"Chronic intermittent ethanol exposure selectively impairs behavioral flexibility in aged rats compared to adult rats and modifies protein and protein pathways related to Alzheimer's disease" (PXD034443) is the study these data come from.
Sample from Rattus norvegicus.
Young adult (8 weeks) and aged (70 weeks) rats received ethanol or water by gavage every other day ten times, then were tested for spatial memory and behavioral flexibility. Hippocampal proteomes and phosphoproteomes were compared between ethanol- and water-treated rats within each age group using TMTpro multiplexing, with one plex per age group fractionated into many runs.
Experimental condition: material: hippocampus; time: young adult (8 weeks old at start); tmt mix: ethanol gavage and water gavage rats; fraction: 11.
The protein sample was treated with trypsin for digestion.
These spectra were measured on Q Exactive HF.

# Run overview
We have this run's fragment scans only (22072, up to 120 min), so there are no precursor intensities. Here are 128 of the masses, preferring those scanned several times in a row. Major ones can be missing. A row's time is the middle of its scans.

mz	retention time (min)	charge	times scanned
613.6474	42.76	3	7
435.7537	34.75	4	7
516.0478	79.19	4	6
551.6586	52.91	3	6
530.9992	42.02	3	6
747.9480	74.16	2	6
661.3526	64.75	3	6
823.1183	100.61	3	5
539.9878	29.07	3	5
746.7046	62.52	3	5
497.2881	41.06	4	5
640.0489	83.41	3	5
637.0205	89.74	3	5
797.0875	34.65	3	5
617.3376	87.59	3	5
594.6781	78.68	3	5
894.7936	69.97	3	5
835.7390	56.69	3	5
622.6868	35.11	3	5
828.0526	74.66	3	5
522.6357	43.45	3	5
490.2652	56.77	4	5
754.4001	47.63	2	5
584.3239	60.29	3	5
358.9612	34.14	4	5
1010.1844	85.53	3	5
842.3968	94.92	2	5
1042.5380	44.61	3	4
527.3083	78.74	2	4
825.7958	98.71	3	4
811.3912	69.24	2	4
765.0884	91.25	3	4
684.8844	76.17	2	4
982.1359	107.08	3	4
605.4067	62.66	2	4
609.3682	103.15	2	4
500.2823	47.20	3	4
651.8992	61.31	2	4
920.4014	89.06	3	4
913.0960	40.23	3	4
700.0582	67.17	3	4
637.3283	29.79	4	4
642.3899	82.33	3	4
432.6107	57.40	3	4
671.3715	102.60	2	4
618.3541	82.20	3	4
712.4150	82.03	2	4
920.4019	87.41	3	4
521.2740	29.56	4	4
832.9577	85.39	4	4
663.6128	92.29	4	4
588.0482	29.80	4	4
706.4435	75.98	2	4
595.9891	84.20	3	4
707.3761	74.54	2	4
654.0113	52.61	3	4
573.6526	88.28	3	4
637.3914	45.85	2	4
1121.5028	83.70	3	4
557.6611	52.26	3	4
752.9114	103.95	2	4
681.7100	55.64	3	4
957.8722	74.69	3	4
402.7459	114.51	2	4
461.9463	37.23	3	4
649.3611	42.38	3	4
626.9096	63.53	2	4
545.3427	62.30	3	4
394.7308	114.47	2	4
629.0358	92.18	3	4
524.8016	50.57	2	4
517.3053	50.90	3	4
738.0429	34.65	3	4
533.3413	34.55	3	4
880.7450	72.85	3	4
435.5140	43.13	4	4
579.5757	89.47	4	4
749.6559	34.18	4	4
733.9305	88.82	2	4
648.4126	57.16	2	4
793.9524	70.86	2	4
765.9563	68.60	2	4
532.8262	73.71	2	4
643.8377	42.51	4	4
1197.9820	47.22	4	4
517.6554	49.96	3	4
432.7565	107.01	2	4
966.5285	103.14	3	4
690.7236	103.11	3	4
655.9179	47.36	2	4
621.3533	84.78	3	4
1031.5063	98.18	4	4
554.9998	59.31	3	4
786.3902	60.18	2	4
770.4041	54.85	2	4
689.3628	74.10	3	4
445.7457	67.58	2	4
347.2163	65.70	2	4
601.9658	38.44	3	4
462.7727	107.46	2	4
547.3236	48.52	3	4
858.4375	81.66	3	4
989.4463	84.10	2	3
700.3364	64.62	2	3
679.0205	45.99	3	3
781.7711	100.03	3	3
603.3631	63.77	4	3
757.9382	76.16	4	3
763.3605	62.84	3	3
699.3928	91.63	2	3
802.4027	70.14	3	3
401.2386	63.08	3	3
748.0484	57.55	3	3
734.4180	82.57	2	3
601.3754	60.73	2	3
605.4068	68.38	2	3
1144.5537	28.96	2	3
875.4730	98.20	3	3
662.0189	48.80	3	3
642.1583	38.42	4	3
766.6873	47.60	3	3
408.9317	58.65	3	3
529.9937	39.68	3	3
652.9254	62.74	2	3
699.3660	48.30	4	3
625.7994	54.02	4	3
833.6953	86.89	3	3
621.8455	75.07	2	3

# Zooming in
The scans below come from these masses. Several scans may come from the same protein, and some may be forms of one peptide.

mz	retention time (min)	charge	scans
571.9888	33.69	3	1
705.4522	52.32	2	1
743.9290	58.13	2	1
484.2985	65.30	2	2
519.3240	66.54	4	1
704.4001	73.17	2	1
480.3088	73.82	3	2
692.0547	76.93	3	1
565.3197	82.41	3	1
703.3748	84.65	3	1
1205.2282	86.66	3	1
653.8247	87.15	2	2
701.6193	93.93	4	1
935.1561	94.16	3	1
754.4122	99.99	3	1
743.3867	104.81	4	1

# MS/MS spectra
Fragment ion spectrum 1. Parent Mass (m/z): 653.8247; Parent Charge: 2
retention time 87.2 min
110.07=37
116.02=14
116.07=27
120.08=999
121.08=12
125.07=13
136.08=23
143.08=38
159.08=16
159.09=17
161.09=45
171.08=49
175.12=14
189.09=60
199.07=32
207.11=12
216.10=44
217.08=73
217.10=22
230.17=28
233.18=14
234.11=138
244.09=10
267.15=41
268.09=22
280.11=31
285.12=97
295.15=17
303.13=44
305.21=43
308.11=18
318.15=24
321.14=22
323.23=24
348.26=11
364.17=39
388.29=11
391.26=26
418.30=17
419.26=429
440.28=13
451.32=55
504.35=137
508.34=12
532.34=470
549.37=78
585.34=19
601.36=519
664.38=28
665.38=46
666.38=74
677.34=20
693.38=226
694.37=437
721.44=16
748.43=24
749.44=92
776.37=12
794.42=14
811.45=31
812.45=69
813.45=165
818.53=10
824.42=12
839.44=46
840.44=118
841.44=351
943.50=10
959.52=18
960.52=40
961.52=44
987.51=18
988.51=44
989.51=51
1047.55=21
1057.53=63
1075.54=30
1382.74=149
Assignments: nothing assigned
Interpretation: no confident match

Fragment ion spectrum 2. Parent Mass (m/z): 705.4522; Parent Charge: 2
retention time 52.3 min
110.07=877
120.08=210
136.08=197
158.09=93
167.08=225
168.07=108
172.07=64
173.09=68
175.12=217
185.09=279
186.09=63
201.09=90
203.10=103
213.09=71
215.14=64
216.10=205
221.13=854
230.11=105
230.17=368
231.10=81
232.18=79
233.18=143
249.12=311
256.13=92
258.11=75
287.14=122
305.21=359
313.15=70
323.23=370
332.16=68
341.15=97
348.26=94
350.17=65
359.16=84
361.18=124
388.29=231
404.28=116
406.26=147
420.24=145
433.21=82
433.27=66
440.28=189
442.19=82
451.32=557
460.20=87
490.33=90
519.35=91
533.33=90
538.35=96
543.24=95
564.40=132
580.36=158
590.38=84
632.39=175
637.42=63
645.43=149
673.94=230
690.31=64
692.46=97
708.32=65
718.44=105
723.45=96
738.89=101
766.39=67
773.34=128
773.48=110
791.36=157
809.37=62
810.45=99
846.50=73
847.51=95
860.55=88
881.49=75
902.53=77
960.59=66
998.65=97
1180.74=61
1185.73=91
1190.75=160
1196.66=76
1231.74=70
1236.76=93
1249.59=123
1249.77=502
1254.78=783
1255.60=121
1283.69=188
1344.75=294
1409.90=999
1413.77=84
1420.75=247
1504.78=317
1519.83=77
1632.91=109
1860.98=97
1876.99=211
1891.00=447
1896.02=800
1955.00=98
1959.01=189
Assignments:
| m/z | ion |
|---|---|
| 1409.90 | prec |
| 451.32 | y1 |
| 305.21 | cleaved tag |
| 406.26 | b1 |
| 564.40 | y2 |
| 718.44 | b4 |
| 692.46 | y3 |
| 519.35 | b2 |
| 590.38 | b3 |
| 846.50 | b5 |
Interpretation: (tmtpro)-TIAQQIK(tmtpro) (prob. 0.90)
Source protein: E3 ubiquitin-protein ligase (Ubr2, D5MTH0)

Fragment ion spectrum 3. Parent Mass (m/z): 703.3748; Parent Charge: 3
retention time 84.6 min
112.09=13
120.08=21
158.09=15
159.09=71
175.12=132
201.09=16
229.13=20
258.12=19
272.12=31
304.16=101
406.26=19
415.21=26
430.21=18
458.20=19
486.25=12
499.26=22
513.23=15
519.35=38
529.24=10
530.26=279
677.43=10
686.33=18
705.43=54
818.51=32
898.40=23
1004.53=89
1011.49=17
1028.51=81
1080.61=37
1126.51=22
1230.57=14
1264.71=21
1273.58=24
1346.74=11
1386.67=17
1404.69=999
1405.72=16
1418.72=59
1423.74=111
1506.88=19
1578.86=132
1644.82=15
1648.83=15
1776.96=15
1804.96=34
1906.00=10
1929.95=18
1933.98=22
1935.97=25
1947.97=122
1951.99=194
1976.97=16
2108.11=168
Assignments:
| m/z | ion |
|---|---|
| 530.26 | y4 |
| 2108.11 | prec |
| 1578.86 | b10 |
| 175.12 | y1 |
| 304.16 | y2 |
| 1028.51 | y8 |
| 159.09 | imm W |
| 705.43 | b3 |
| 519.35 | b2 |
| 1080.61 | b6 |
| 1804.96 | b12 |
| 818.51 | b4 |
| 1273.58 | y10-NH3 |
| 898.40 | y7-NH3 |
| 1126.51 | y9-NH3 |
| 499.26 | int. DINR |
| 1933.98 | b13 |
| 120.08 | imm F |
| 406.26 | b1 |
| 1011.49 | y8-NH3 |
| 1386.67 | y11-NH3 |
| 1776.96 | a12 |
| 513.23 | y4-NH3 |
| 158.09 | y1-NH3 |
| 112.09 | imm R-NH3 |
| 1906.00 | a13 |
| 677.43 | a3 |
Interpretation: (tmtpro)-TLWLFDINRDPEER (prob. 0.99)
Source protein: Arylsulfatase B (Arsb, P50430)

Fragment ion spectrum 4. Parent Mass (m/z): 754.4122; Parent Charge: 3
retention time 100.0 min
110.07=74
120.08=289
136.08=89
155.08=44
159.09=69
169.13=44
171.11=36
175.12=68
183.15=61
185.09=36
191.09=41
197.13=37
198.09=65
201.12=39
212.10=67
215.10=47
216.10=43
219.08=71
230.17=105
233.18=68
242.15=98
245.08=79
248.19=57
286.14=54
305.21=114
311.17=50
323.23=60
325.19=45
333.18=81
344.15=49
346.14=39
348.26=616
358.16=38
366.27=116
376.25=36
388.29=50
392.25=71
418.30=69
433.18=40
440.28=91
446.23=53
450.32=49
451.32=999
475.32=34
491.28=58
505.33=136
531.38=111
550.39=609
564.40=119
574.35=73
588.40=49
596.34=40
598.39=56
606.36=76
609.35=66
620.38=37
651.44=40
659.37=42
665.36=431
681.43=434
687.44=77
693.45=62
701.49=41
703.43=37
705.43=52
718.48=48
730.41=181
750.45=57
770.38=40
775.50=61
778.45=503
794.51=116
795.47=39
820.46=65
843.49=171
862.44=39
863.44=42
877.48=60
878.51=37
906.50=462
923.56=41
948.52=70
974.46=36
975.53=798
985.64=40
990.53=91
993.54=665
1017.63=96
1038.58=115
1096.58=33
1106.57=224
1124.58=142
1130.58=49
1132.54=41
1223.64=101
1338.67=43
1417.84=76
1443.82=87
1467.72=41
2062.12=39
Assignments:
| m/z | ion |
|---|---|
| 451.32 | y1 |
| 975.53 | b6-H2O |
| 993.54 | b6 |
| 550.39 | y2 |
| 778.45 | b4 |
| 906.50 | b5 |
| 681.43 | y3 |
| 665.36 | b3 |
| 1106.57 | b7-H2O |
| 1124.58 | b7 |
| 505.33 | b2 |
| 794.51 | y4 |
| 1038.58 | y6 |
| 305.21 | cleaved tag |
| 1223.64 | b8 |
| 242.15 | int. LQ |
| 245.08 | int. DE |
| 392.25 | b1 |
| 219.08 | int. SM |
| 198.09 | int. QS-H2O |
| 750.45 | a4 |
| 344.15 | int. VDE |
| 215.10 | int. VD |
| 1338.67 | b9 |
| 216.10 | int. QS |
| 1467.72 | b10 |
| 191.09 | int. SM-CO |
| 923.56 | y5 |
| 433.18 | int. SMVD |
| 346.14 | int. MVD |
| 358.16 | int. DEL |
| 878.51 | a5 |
| 1096.58 | a7 |
Interpretation: (tmtpro)-SIC(cam)LQSMVDELMVK(tmtpro) (prob. 0.99)
Source protein: Sorting nexin-17 (Snx17, Q6AYS6)

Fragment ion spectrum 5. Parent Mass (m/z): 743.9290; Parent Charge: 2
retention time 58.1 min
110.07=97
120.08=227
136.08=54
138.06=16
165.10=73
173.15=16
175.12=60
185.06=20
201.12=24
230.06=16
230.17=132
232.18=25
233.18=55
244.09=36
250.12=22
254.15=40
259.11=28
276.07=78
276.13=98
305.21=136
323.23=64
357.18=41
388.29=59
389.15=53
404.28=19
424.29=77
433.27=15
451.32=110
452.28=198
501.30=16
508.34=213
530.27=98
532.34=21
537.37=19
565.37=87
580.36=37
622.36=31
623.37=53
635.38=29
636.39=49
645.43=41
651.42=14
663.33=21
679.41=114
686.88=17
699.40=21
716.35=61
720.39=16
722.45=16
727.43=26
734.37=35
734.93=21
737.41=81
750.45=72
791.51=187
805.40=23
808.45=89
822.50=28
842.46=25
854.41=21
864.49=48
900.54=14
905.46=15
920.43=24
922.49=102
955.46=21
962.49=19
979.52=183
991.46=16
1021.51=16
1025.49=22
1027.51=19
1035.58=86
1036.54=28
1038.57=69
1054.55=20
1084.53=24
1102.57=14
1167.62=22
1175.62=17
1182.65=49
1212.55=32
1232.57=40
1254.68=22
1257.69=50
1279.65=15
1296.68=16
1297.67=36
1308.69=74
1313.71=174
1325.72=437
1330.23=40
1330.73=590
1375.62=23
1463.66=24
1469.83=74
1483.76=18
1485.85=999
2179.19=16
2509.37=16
Assignments:
| m/z | ion |
|---|---|
| 120.08 | imm F |
| 508.34 | y2 |
| 452.28 | b1 |
| 979.52 | b6 |
| 305.21 | cleaved tag |
| 679.41 | b3 |
| 451.32 | y1 |
| 922.49 | y6 |
| 808.45 | y5 |
| 565.37 | b2 |
| 1035.58 | y7 |
| 737.41 | y4 |
| 424.29 | a1 |
| 750.45 | b4 |
| 623.37 | y3 |
| 864.49 | b5 |
| 1036.54 | b7 |
| 734.93 | prec-H2O++ |
| 537.37 | a2 |
| 962.49 | b6-NH3 |
| 722.45 | a4 |
| 720.39 | y4-NH3 |
| 905.46 | y6-NH3 |
| 651.42 | a3 |
Interpretation: (tmtpro)-FLNANDGK(tmtpro) (prob. 0.99)
Source protein: Neurobeachin (Nbea, A0A8I6AP41)

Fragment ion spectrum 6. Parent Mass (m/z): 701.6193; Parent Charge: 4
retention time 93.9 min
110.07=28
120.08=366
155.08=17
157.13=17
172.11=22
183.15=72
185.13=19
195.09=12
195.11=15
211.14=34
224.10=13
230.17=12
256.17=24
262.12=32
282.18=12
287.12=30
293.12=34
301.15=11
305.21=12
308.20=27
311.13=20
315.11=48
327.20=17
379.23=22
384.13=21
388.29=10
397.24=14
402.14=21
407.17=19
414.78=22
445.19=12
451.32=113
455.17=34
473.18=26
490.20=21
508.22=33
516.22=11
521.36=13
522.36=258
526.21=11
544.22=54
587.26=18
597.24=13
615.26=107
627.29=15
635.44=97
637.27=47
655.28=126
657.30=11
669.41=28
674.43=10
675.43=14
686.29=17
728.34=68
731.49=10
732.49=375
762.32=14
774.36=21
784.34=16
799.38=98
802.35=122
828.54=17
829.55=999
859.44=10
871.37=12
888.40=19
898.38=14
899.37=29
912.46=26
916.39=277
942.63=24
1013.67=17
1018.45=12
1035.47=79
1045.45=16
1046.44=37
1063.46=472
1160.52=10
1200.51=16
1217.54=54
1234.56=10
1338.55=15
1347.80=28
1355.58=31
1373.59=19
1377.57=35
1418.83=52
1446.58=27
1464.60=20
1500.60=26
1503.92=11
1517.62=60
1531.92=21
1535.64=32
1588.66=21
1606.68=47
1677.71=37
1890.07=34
Assignments:
| m/z | ion |
|---|---|
| 829.55 | y5 |
| 1063.46 | b9 |
| 732.49 | y4 |
| 120.08 | imm F |
| 916.39 | b8 |
| 522.36 | y2 |
| 655.28 | b6 |
| 802.35 | b7 |
| 451.32 | y1 |
| 635.44 | y3 |
| 1035.47 | a9 |
| 183.15 | int. LP-CO |
| 1517.62 | b14-H2O |
| 544.22 | int. PGC(cam)SAA |
| 1217.54 | b11 |
| 315.11 | int. PGC(cam) |
| 637.27 | b6-H2O |
| 1606.68 | b15 |
| 1677.71 | b16 |
| 1046.44 | b9-NH3 |
| 1377.57 | b12 |
| 211.14 | int. LP |
| 508.22 | b5 |
| 262.12 | int. FN |
| 1535.64 | b14 |
| 899.37 | b8-NH3 |
| 110.07 | imm H |
| 1446.58 | b13-H2O |
| 308.20 | int. LPP |
| 473.18 | int. PGC(cam)SA |
| 256.17 | int. AAI |
| 942.63 | y6 |
| 379.23 | int. ALPP |
| 1588.66 | b15-H2O |
| 490.20 | b5-H2O |
| 402.14 | int. PGC(cam)S |
| 774.36 | a7 |
| 1464.60 | b13 |
| 888.40 | a8 |
| 407.17 | b4 |
| 185.13 | int. AI |
| 327.20 | int. AAAI |
| 157.13 | int. AI-CO |
| 1013.67 | y7 |
| 155.08 | int. GP |
| 1200.51 | b11-NH3 |
| 1045.45 | b9-H2O |
| 784.34 | b7-H2O |
| 195.11 | int. PP |
| 627.29 | a6 |
| 898.38 | b8-H2O |
| 305.21 | cleaved tag |
| 282.18 | int. ALP |
| 195.09 | b2 |
| 301.15 | int. SAAA |
| 1160.52 | b10 |
Interpretation: HGPDTFFNFPGC(cam)SAAAIALPPIAK(tmtpro) (prob. 0.99)
Source protein: Neurobeachin (Nbea, A0A8I6AP41)

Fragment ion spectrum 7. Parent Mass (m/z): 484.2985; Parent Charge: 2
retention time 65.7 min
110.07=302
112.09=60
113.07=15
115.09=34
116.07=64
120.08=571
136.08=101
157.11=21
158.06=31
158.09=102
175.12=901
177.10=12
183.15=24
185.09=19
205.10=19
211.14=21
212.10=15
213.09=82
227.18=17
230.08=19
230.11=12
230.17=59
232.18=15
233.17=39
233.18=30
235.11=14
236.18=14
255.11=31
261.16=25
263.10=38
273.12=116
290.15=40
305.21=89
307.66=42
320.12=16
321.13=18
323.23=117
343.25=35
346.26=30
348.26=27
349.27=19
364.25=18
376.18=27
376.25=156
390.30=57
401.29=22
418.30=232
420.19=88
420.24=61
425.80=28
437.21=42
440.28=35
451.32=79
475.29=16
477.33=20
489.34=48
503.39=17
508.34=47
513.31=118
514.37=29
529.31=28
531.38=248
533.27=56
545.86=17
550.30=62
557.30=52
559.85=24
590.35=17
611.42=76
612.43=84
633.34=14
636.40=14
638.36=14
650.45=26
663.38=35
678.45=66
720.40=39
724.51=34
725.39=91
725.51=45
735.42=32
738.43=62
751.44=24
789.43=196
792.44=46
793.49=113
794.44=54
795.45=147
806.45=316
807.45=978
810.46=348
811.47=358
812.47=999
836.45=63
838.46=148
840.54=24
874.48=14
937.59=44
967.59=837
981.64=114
Assignments: nothing assigned
Interpretation: unidentified

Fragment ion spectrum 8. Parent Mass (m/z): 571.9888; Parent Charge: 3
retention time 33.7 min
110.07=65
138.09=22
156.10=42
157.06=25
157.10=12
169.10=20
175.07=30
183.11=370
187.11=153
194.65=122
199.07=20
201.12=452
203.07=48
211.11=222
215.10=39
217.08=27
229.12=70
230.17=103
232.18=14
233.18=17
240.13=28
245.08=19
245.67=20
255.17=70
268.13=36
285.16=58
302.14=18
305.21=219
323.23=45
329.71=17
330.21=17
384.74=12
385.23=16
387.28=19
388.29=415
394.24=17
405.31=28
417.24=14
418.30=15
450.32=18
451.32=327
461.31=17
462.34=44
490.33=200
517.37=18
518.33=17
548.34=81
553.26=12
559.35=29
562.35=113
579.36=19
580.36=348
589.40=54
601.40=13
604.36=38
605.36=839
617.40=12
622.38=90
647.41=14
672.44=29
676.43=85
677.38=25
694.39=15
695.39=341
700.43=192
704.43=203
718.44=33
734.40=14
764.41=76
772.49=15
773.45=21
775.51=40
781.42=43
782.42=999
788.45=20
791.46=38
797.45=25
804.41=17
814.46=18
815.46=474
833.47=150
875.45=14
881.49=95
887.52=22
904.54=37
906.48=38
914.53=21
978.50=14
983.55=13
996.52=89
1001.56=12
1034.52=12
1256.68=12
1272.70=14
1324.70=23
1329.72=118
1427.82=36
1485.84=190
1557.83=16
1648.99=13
Assignments:
| m/z | ion |
|---|---|
| 782.42 | y4 |
| 605.36 | int. GK(tmtpro)D |
| 815.46 | b5-H2O |
| 201.12 | a2 |
| 580.36 | y2 |
| 695.39 | y3 |
| 451.32 | y1 |
| 211.11 | b2-H2O |
| 305.21 | cleaved tag |
| 704.43 | int. VGK(tmtpro)D |
| 490.33 | int. GK(tmtpro) |
| 700.43 | b4-H2O |
| 1485.84 | y8 |
| 187.11 | int. VS |
| 833.47 | b5 |
| 562.35 | y2-H2O |
| 881.49 | y5 |
| 996.52 | y6 |
| 548.34 | int. K(tmtpro)D |
| 764.41 | y4-H2O |
| 229.12 | b2 |
| 589.40 | int. VGK(tmtpro) |
| 203.07 | int. SD |
| 462.34 | int. GK(tmtpro)-CO |
| 215.10 | int. DV |
| 268.13 | b3-H2O |
| 718.44 | b4 |
| 175.07 | int. SD-CO |
| 217.08 | int. DE-CO |
| 677.38 | y3-H2O |
| 914.53 | b6-H2O |
| 169.10 | int. VS-H2O |
| 245.08 | int. DE |
| 302.14 | int. DVS |
| 417.24 | b5++ |
| 978.50 | y6-H2O |
| 647.41 | int. K(tmtpro)DV |
| 157.10 | int. VG |
| 1001.56 | b7-H2O |
Interpretation: EVGK(tmtpro)DVSDEK(tmtpro) (prob. 0.99)
Source protein: Citrate synthase, mitochondrial (Cs, Q8VHF5)

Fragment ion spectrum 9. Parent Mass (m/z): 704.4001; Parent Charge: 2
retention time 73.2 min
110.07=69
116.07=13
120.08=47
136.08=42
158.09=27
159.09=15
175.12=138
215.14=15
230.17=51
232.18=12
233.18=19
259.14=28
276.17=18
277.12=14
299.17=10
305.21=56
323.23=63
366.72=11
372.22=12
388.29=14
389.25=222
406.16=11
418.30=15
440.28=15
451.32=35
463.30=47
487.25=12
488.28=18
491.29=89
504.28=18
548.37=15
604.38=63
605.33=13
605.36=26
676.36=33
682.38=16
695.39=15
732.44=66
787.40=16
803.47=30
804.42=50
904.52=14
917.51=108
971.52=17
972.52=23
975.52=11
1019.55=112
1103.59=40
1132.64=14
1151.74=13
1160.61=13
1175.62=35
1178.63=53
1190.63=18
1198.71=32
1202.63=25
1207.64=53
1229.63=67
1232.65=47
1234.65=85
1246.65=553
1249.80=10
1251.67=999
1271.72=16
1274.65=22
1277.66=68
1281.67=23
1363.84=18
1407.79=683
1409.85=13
Assignments:
| m/z | ion |
|---|---|
| 1407.79 | prec |
| 389.25 | y3 |
| 175.12 | y1 |
| 1019.55 | b6 |
| 917.51 | y8 |
| 491.29 | b1 |
| 732.44 | b3 |
| 604.38 | b2 |
| 305.21 | cleaved tag |
| 804.42 | y7 |
| 463.30 | a1 |
| 676.36 | y6 |
| 803.47 | b4 |
| 259.14 | y2-NH3 |
| 158.09 | y1-NH3 |
| 276.17 | y2 |
| 504.28 | y4 |
| 787.40 | y7-NH3 |
| 159.09 | imm W |
| 695.39 | prec-H2O++ |
| 904.52 | b5 |
| 1132.64 | b7 |
| 605.33 | y5 |
| 372.22 | y3-NH3 |
| 487.25 | y4-NH3 |
Interpretation: (tmtpro)-WLQATDLTR (prob. 0.99)
Source protein: E3 ubiquitin-protein ligase (Ubr2, D5MTH0)

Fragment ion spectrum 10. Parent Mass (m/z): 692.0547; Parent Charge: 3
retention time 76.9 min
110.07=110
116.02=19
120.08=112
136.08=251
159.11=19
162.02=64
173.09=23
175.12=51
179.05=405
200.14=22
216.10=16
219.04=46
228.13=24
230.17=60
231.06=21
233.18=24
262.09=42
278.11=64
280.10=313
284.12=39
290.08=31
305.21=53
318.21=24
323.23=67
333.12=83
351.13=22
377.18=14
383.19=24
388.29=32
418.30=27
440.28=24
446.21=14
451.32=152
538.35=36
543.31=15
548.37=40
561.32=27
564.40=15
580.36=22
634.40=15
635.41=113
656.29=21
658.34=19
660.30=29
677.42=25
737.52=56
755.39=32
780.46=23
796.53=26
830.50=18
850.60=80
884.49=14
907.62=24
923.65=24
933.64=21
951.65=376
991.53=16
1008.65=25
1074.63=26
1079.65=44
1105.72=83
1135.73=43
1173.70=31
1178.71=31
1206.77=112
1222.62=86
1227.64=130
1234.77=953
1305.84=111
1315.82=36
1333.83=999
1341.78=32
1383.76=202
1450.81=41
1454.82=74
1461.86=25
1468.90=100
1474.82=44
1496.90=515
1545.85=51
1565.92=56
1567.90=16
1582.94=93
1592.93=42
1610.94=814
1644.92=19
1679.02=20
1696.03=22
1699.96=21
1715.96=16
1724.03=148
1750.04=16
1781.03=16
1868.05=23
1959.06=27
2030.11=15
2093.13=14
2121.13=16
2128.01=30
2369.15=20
Assignments:
| m/z | ion |
|---|---|
| 1333.83 | b7 |
| 1234.77 | b6 |
| 1610.94 | b9 |
| 1496.90 | b8 |
| 179.05 | y1 |
| 951.65 | b3 |
| 280.10 | y2 |
| 136.08 | imm Y |
| 1724.03 | b10 |
| 1206.77 | a6 |
| 1305.84 | a7 |
| 1468.90 | a8 |
| 1582.94 | a9 |
| 1105.72 | b5 |
| 333.12 | y3-H2O |
| 850.60 | b2 |
| 278.11 | int. YN |
| 737.52 | b1 |
| 305.21 | cleaved tag |
| 262.09 | y2-H2O |
| 1592.93 | b9-H2O |
| 284.12 | int. PGE |
| 1315.82 | b7-H2O |
| 660.30 | int. PGEVYN |
| 923.65 | a3 |
| 228.13 | int. NL |
| 383.19 | int. PGEV |
| 173.09 | int. AT |
| 351.13 | y3 |
| 200.14 | int. NL-CO |
| 1696.03 | a10 |
| 933.64 | b3-H2O |
| 377.18 | int. VYN |
| 446.21 | y4-H2O |
Interpretation: (tmtpro)-K(tmtpro)LTPGEVYNLATC(cam) (prob. 0.99)
Source protein: Neuronal pentraxin-1 (Nptx1, P47971)

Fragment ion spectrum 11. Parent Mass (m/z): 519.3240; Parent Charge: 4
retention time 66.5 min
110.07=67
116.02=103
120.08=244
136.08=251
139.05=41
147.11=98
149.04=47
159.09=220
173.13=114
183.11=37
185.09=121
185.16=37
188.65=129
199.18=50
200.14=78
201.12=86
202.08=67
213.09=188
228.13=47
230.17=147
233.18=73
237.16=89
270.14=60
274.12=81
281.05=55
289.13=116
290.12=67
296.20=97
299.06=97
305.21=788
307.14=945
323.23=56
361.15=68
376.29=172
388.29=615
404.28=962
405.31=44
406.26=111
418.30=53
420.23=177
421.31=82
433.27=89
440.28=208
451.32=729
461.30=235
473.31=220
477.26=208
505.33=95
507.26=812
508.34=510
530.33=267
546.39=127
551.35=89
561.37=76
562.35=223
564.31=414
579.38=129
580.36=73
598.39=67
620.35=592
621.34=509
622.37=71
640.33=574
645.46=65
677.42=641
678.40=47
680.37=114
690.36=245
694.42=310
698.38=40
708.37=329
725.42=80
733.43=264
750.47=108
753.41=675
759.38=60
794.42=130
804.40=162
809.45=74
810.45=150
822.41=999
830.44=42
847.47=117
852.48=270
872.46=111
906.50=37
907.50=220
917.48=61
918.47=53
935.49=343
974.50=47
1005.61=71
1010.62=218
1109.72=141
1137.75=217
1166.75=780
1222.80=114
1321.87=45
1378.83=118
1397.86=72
Assignments:
| m/z | ion |
|---|---|
| 305.21 | cleaved tag |
| 451.32 | y1 |
| 753.41 | b4 |
| 677.42 | y3 |
| 640.33 | b3 |
| 852.48 | b5 |
| 136.08 | imm Y |
| 562.35 | y2-H2O |
| 477.26 | b2 |
| 1109.72 | y4 |
| 1222.80 | y5 |
| 725.42 | a4 |
| 580.36 | y2 |
| 1397.86 | b7 |
| 1321.87 | y6 |
Interpretation: (tmtpro)-GDYLVLK(tmtpro)PEK(tmtpro) (prob. 0.99)
Source protein: L-2-hydroxyglutarate dehydrogenase, mitochondrial (L2hgdh, D3ZVS2)

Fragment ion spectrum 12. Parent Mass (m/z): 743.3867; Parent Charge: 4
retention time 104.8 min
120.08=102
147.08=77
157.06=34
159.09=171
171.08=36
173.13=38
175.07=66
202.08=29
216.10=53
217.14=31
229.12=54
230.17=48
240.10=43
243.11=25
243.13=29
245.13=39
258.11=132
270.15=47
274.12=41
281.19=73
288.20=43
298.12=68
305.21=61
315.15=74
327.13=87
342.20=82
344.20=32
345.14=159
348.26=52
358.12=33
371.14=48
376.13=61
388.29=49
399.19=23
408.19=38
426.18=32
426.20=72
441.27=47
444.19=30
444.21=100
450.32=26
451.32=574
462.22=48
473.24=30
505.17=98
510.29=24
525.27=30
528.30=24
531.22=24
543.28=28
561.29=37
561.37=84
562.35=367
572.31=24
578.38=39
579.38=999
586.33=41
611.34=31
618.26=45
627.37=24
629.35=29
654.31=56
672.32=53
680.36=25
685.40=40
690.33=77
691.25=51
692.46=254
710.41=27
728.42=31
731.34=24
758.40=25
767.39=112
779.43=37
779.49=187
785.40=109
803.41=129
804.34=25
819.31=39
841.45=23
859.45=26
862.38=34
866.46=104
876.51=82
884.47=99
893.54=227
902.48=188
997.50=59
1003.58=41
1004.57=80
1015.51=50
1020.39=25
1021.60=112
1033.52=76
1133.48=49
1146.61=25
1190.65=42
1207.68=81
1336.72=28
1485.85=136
Assignments:
| m/z | ion |
|---|---|
| 579.38 | y2 |
| 451.32 | y1 |
| 562.35 | y2-NH3 |
| 692.46 | y3 |
| 893.54 | y5 |
| 902.48 | b9 |
| 779.49 | y4 |
| 159.09 | imm W |
| 345.14 | b4-H2O |
| 258.11 | b3-H2O |
| 803.41 | b8 |
| 1021.60 | y6 |
| 785.40 | b8-H2O |
| 444.21 | b5-H2O |
| 884.47 | b9-H2O |
| 505.17 | int. C(cam)SQE |
| 561.37 | y2-H2O |
| 342.20 | int. VEL |
| 876.51 | y5-NH3 |
| 1207.68 | y7 |
| 1004.57 | y6-NH3 |
| 690.33 | b7 |
| 147.08 | a2 |
| 1033.52 | b10 |
| 315.15 | int. WQ |
| 175.07 | b2 |
| 305.21 | cleaved tag |
| 376.13 | int. C(cam)SQ |
| 229.12 | int. VE |
| 672.32 | b7-H2O |
| 216.10 | int. SQ |
| 1015.51 | b10-H2O |
| 462.22 | b5 |
| 441.27 | int. VVEL |
| 1190.65 | y7-NH3 |
| 1003.58 | y6-H2O |
| 274.12 | int. LC(cam) |
| 245.13 | int. ML |
| 561.29 | b6 |
| 157.06 | b2-H2O |
| 358.12 | int. C(cam)SQ-H2O |
| 344.20 | int. LVM |
| 426.18 | int. QEW-H2O |
| 217.14 | int. ML-CO |
| 473.24 | int. ELVM |
| 444.19 | int. QEW |
| 243.13 | int. EL |
| 202.08 | int. NS |
| 1336.72 | y8 |
| 543.28 | b6-H2O |
| 1146.61 | b11 |
| 243.11 | int. QN |
| 531.22 | int. SQEW |
Interpretation: SSTSVVELVMLLC(cam)SQEWQNSIQK(tmtpro) (prob. 0.99)
Source protein: Neurobeachin (Nbea, A0A8I6AP41)

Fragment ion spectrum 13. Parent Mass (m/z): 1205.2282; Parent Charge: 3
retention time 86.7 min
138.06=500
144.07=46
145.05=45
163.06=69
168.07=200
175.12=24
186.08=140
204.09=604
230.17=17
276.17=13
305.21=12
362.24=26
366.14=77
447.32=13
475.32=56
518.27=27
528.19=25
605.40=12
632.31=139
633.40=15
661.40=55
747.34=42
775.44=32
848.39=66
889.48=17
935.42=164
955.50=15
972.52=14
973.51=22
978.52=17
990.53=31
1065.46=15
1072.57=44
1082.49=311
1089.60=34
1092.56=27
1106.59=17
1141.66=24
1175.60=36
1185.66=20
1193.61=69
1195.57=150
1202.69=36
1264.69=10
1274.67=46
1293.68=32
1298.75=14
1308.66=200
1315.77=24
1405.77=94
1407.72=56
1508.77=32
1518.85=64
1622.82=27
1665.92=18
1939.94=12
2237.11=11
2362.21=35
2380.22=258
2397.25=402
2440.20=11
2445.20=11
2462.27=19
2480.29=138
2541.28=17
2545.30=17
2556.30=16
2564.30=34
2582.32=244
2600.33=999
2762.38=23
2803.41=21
Assignments:
| m/z | ion |
|---|---|
| 2600.33 | Y1 |
| 204.09 | ox HexNAc |
| 138.06 | ox HexNAc fragment |
| 2397.25 | Y0 |
| 1082.49 | y10 |
| 168.07 | ox HexNAc-2H2O |
| 1308.66 | y12 |
| 935.42 | y9 |
| 1195.57 | y11 |
| 186.08 | ox HexNAc-H2O |
| 632.31 | y6 |
| 366.14 | ox HexHexNAc |
| 848.39 | y8 |
| 475.32 | b2 |
| 1407.72 | y13 |
| 661.40 | b3 |
| 144.07 | ox HexNAc fragment |
| 1072.57 | b7-NH3 |
| 747.34 | y7 |
| 1202.69 | b8 |
| 1089.60 | b7 |
| 775.44 | b4 |
| 1508.77 | y14 |
| 990.53 | b6 |
| 1622.82 | y15 |
| 518.27 | y5 |
| 362.24 | b1 |
| 528.19 | ox Hex2HexNAc |
| 1315.77 | b9 |
| 175.12 | y1 |
| 973.51 | b6-NH3 |
| 2803.41 | Y2 |
| 1185.66 | b8-NH3 |
| 889.48 | b5 |
| 1065.46 | y10-NH3 |
| 633.40 | a3 |
| 972.52 | b6-H2O |
| 1298.75 | b9-NH3 |
| 447.32 | a2 |
| 276.17 | y2 |
| 305.21 | cleaved tag |
Interpretation: (tmtpro)-GLWN(HexNAc2Hex5)NTVLIFSTDNGGQTR (prob. 0.90)
Source protein: Arylsulfatase B (Arsb, P50430)

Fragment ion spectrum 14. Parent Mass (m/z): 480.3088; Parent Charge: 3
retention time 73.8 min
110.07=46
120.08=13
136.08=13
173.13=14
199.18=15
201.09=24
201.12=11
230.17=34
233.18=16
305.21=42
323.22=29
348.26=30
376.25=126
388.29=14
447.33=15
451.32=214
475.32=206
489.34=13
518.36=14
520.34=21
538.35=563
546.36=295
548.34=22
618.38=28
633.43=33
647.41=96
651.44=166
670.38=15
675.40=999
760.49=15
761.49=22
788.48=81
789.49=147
Assignments:
| m/z | ion |
|---|---|
| 675.40 | b4 |
| 538.35 | y2 |
| 546.36 | b3 |
| 451.32 | y1 |
| 475.32 | b2 |
| 651.44 | y3 |
| 376.25 | b1 |
| 647.41 | a4 |
| 788.48 | b5 |
| 305.21 | cleaved tag |
| 633.43 | y3-H2O |
| 348.26 | a1 |
| 201.09 | int. AE |
| 520.34 | y2-H2O |
| 760.49 | a5 |
| 447.33 | a2 |
| 518.36 | a3 |
| 173.13 | int. LS-CO |
| 201.12 | int. LS |
Interpretation: (tmtpro)-AVAEILSK(tmtpro) (prob. 0.99)
Source protein: Endophilin-A3 (Sh3gl3, O35180)

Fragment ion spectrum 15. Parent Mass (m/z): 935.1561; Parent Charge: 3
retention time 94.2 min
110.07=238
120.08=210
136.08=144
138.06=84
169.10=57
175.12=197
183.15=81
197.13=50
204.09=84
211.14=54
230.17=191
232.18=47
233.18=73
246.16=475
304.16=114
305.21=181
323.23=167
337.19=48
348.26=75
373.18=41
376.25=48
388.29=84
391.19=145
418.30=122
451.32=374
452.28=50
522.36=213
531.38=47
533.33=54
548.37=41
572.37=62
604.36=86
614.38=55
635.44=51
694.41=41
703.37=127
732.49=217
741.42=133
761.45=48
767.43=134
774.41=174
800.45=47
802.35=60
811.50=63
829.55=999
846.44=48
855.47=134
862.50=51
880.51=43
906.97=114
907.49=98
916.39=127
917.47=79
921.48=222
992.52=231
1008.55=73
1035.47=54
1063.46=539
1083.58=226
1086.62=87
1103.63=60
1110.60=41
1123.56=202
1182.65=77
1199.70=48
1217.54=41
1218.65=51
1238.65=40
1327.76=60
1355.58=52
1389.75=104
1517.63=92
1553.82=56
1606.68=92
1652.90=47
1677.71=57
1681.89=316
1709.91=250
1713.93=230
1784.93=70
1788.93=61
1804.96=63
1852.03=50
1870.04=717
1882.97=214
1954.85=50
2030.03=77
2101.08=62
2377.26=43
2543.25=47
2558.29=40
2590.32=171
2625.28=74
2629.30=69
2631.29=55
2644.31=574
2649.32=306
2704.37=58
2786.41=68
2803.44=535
Same neutral mass as scan 6, at another charge and at about the same time. Shared peaks include that scan's b11, b15, b16, y1, y2, y3, y4 and y5.
Assignments:
| m/z | ion |
|---|---|
| 829.55 | y5 |
| 1063.46 | b9 |
| 2803.44 | prec |
| 451.32 | y1 |
| 110.07 | imm H |
| 732.49 | y4 |
| 522.36 | y2 |
| 120.08 | imm F |
| 305.21 | cleaved tag |
| 916.39 | b8 |
| 1606.68 | b15 |
| 1517.63 | b14-H2O |
| 204.09 | b4++ |
| 802.35 | b7 |
| 1677.71 | b16 |
| 1035.47 | a9 |
| 635.44 | y3 |
| 1217.54 | b11 |
Interpretation: HGPDTFFNFPGC(cam)SAAAIALPPIAK(tmtpro) (prob. 0.99)
Source protein: Neurobeachin (Nbea, A0A8I6AP41)

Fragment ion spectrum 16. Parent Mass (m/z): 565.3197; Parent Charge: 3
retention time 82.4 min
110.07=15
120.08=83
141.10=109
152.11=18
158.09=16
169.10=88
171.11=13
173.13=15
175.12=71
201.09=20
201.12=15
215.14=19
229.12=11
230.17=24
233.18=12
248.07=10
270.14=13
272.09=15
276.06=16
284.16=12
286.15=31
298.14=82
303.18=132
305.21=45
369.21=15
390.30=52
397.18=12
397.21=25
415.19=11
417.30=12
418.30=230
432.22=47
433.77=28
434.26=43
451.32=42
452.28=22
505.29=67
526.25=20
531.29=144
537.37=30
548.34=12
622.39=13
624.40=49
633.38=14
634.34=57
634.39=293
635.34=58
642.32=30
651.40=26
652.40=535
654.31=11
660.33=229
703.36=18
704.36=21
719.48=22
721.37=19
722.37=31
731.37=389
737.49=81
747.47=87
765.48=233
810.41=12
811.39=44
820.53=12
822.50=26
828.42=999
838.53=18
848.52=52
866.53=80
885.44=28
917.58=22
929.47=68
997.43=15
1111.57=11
Assignments:
| m/z | ion |
|---|---|
| 828.42 | y7 |
| 652.40 | b3 |
| 731.37 | y6 |
| 634.39 | b3-H2O |
| 765.48 | b4 |
| 418.30 | b1 |
| 660.33 | y5 |
| 531.29 | y4 |
| 303.18 | y2 |
| 141.10 | int. PA-CO |
| 169.10 | int. PA |
| 747.47 | b4-H2O |
| 120.08 | imm F |
| 298.14 | int. PAE |
| 737.49 | a4 |
| 866.53 | b5 |
| 175.12 | y1 |
| 929.47 | y8 |
| 390.30 | a1 |
| 848.52 | b5-H2O |
| 624.40 | a3 |
| 432.22 | y3 |
| 305.21 | cleaved tag |
| 811.39 | y7-NH3 |
| 286.15 | y2-NH3 |
| 537.37 | a2 |
| 642.32 | y5-H2O |
| 397.21 | int. PAEV |
| 526.25 | int. PAEVE |
| 201.09 | int. AE |
| 215.14 | int. LT |
| 838.53 | a5 |
| 158.09 | y1-NH3 |
| 201.12 | int. SL |
| 173.13 | int. SL-CO |
| 270.14 | int. TPA |
| 810.41 | y7-H2O |
| 1111.57 | y10-H2O |
| 654.31 | int. PAEVEQ |
| 415.19 | y3-NH3 |
| 229.12 | int. EV |
Interpretation: (tmtpro)-LFSLTPAEVEQR (prob. 0.99)
Source protein: Sorting nexin-17 (Snx17, Q6AYS6)

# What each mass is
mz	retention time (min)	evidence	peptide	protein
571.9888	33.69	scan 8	EVGK(tmtpro)DVSDEK(tmtpro)	Cs
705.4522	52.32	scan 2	(tmtpro)-TIAQQIK(tmtpro)	Ubr2
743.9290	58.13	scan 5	(tmtpro)-FLNANDGK(tmtpro)	Nbea
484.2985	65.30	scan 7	no label	-
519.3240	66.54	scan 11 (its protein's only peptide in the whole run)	(tmtpro)-GDYLVLK(tmtpro)PEK(tmtpro)	L2hgdh (rests on one peptide)
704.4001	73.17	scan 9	(tmtpro)-WLQATDLTR	Ubr2
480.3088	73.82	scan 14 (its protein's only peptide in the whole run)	(tmtpro)-AVAEILSK(tmtpro)	Sh3gl3 (rests on one peptide)
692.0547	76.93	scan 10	(tmtpro)-K(tmtpro)LTPGEVYNLATC(cam)	Nptx1
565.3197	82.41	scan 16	(tmtpro)-LFSLTPAEVEQR	Snx17
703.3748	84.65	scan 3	(tmtpro)-TLWLFDINRDPEER	Arsb
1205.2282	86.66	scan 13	(tmtpro)-GLWN(HexNAc2Hex5)NTVLIFSTDNGGQTR	Arsb
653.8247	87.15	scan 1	no label	-
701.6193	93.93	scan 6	HGPDTFFNFPGC(cam)SAAAIALPPIAK(tmtpro)	Nbea
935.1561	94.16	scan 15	HGPDTFFNFPGC(cam)SAAAIALPPIAK(tmtpro)	Nbea
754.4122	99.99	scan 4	(tmtpro)-SIC(cam)LQSMVDELMVK(tmtpro)	Snx17
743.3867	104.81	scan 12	SSTSVVELVMLLC(cam)SQEWQNSIQK(tmtpro)	Nbea

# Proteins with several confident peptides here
- Scans 2 and 9: 2 peptides of E3 ubiquitin-protein ligase (Ubr2, D5MTH0). These scans cover residues 28-36 and 1249-1255 of its 1755 residues.
- Scans 3 and 13: 2 peptides of Arylsulfatase B (Arsb, P50430). These scans cover residues 283-301 and 466-479 of its 528 residues.
- Scans 4 and 16: 2 peptides of Sorting nexin-17 (Snx17, Q6AYS6). These scans cover residues 64-75 and 373-386 of its 470 residues.
- Scans 5, 6, 12 and 15: 3 peptides of Neurobeachin (Nbea, A0A8I6AP41). These scans cover residues 219-242, 1921-1943 and 2388-2395 of its 2956 residues.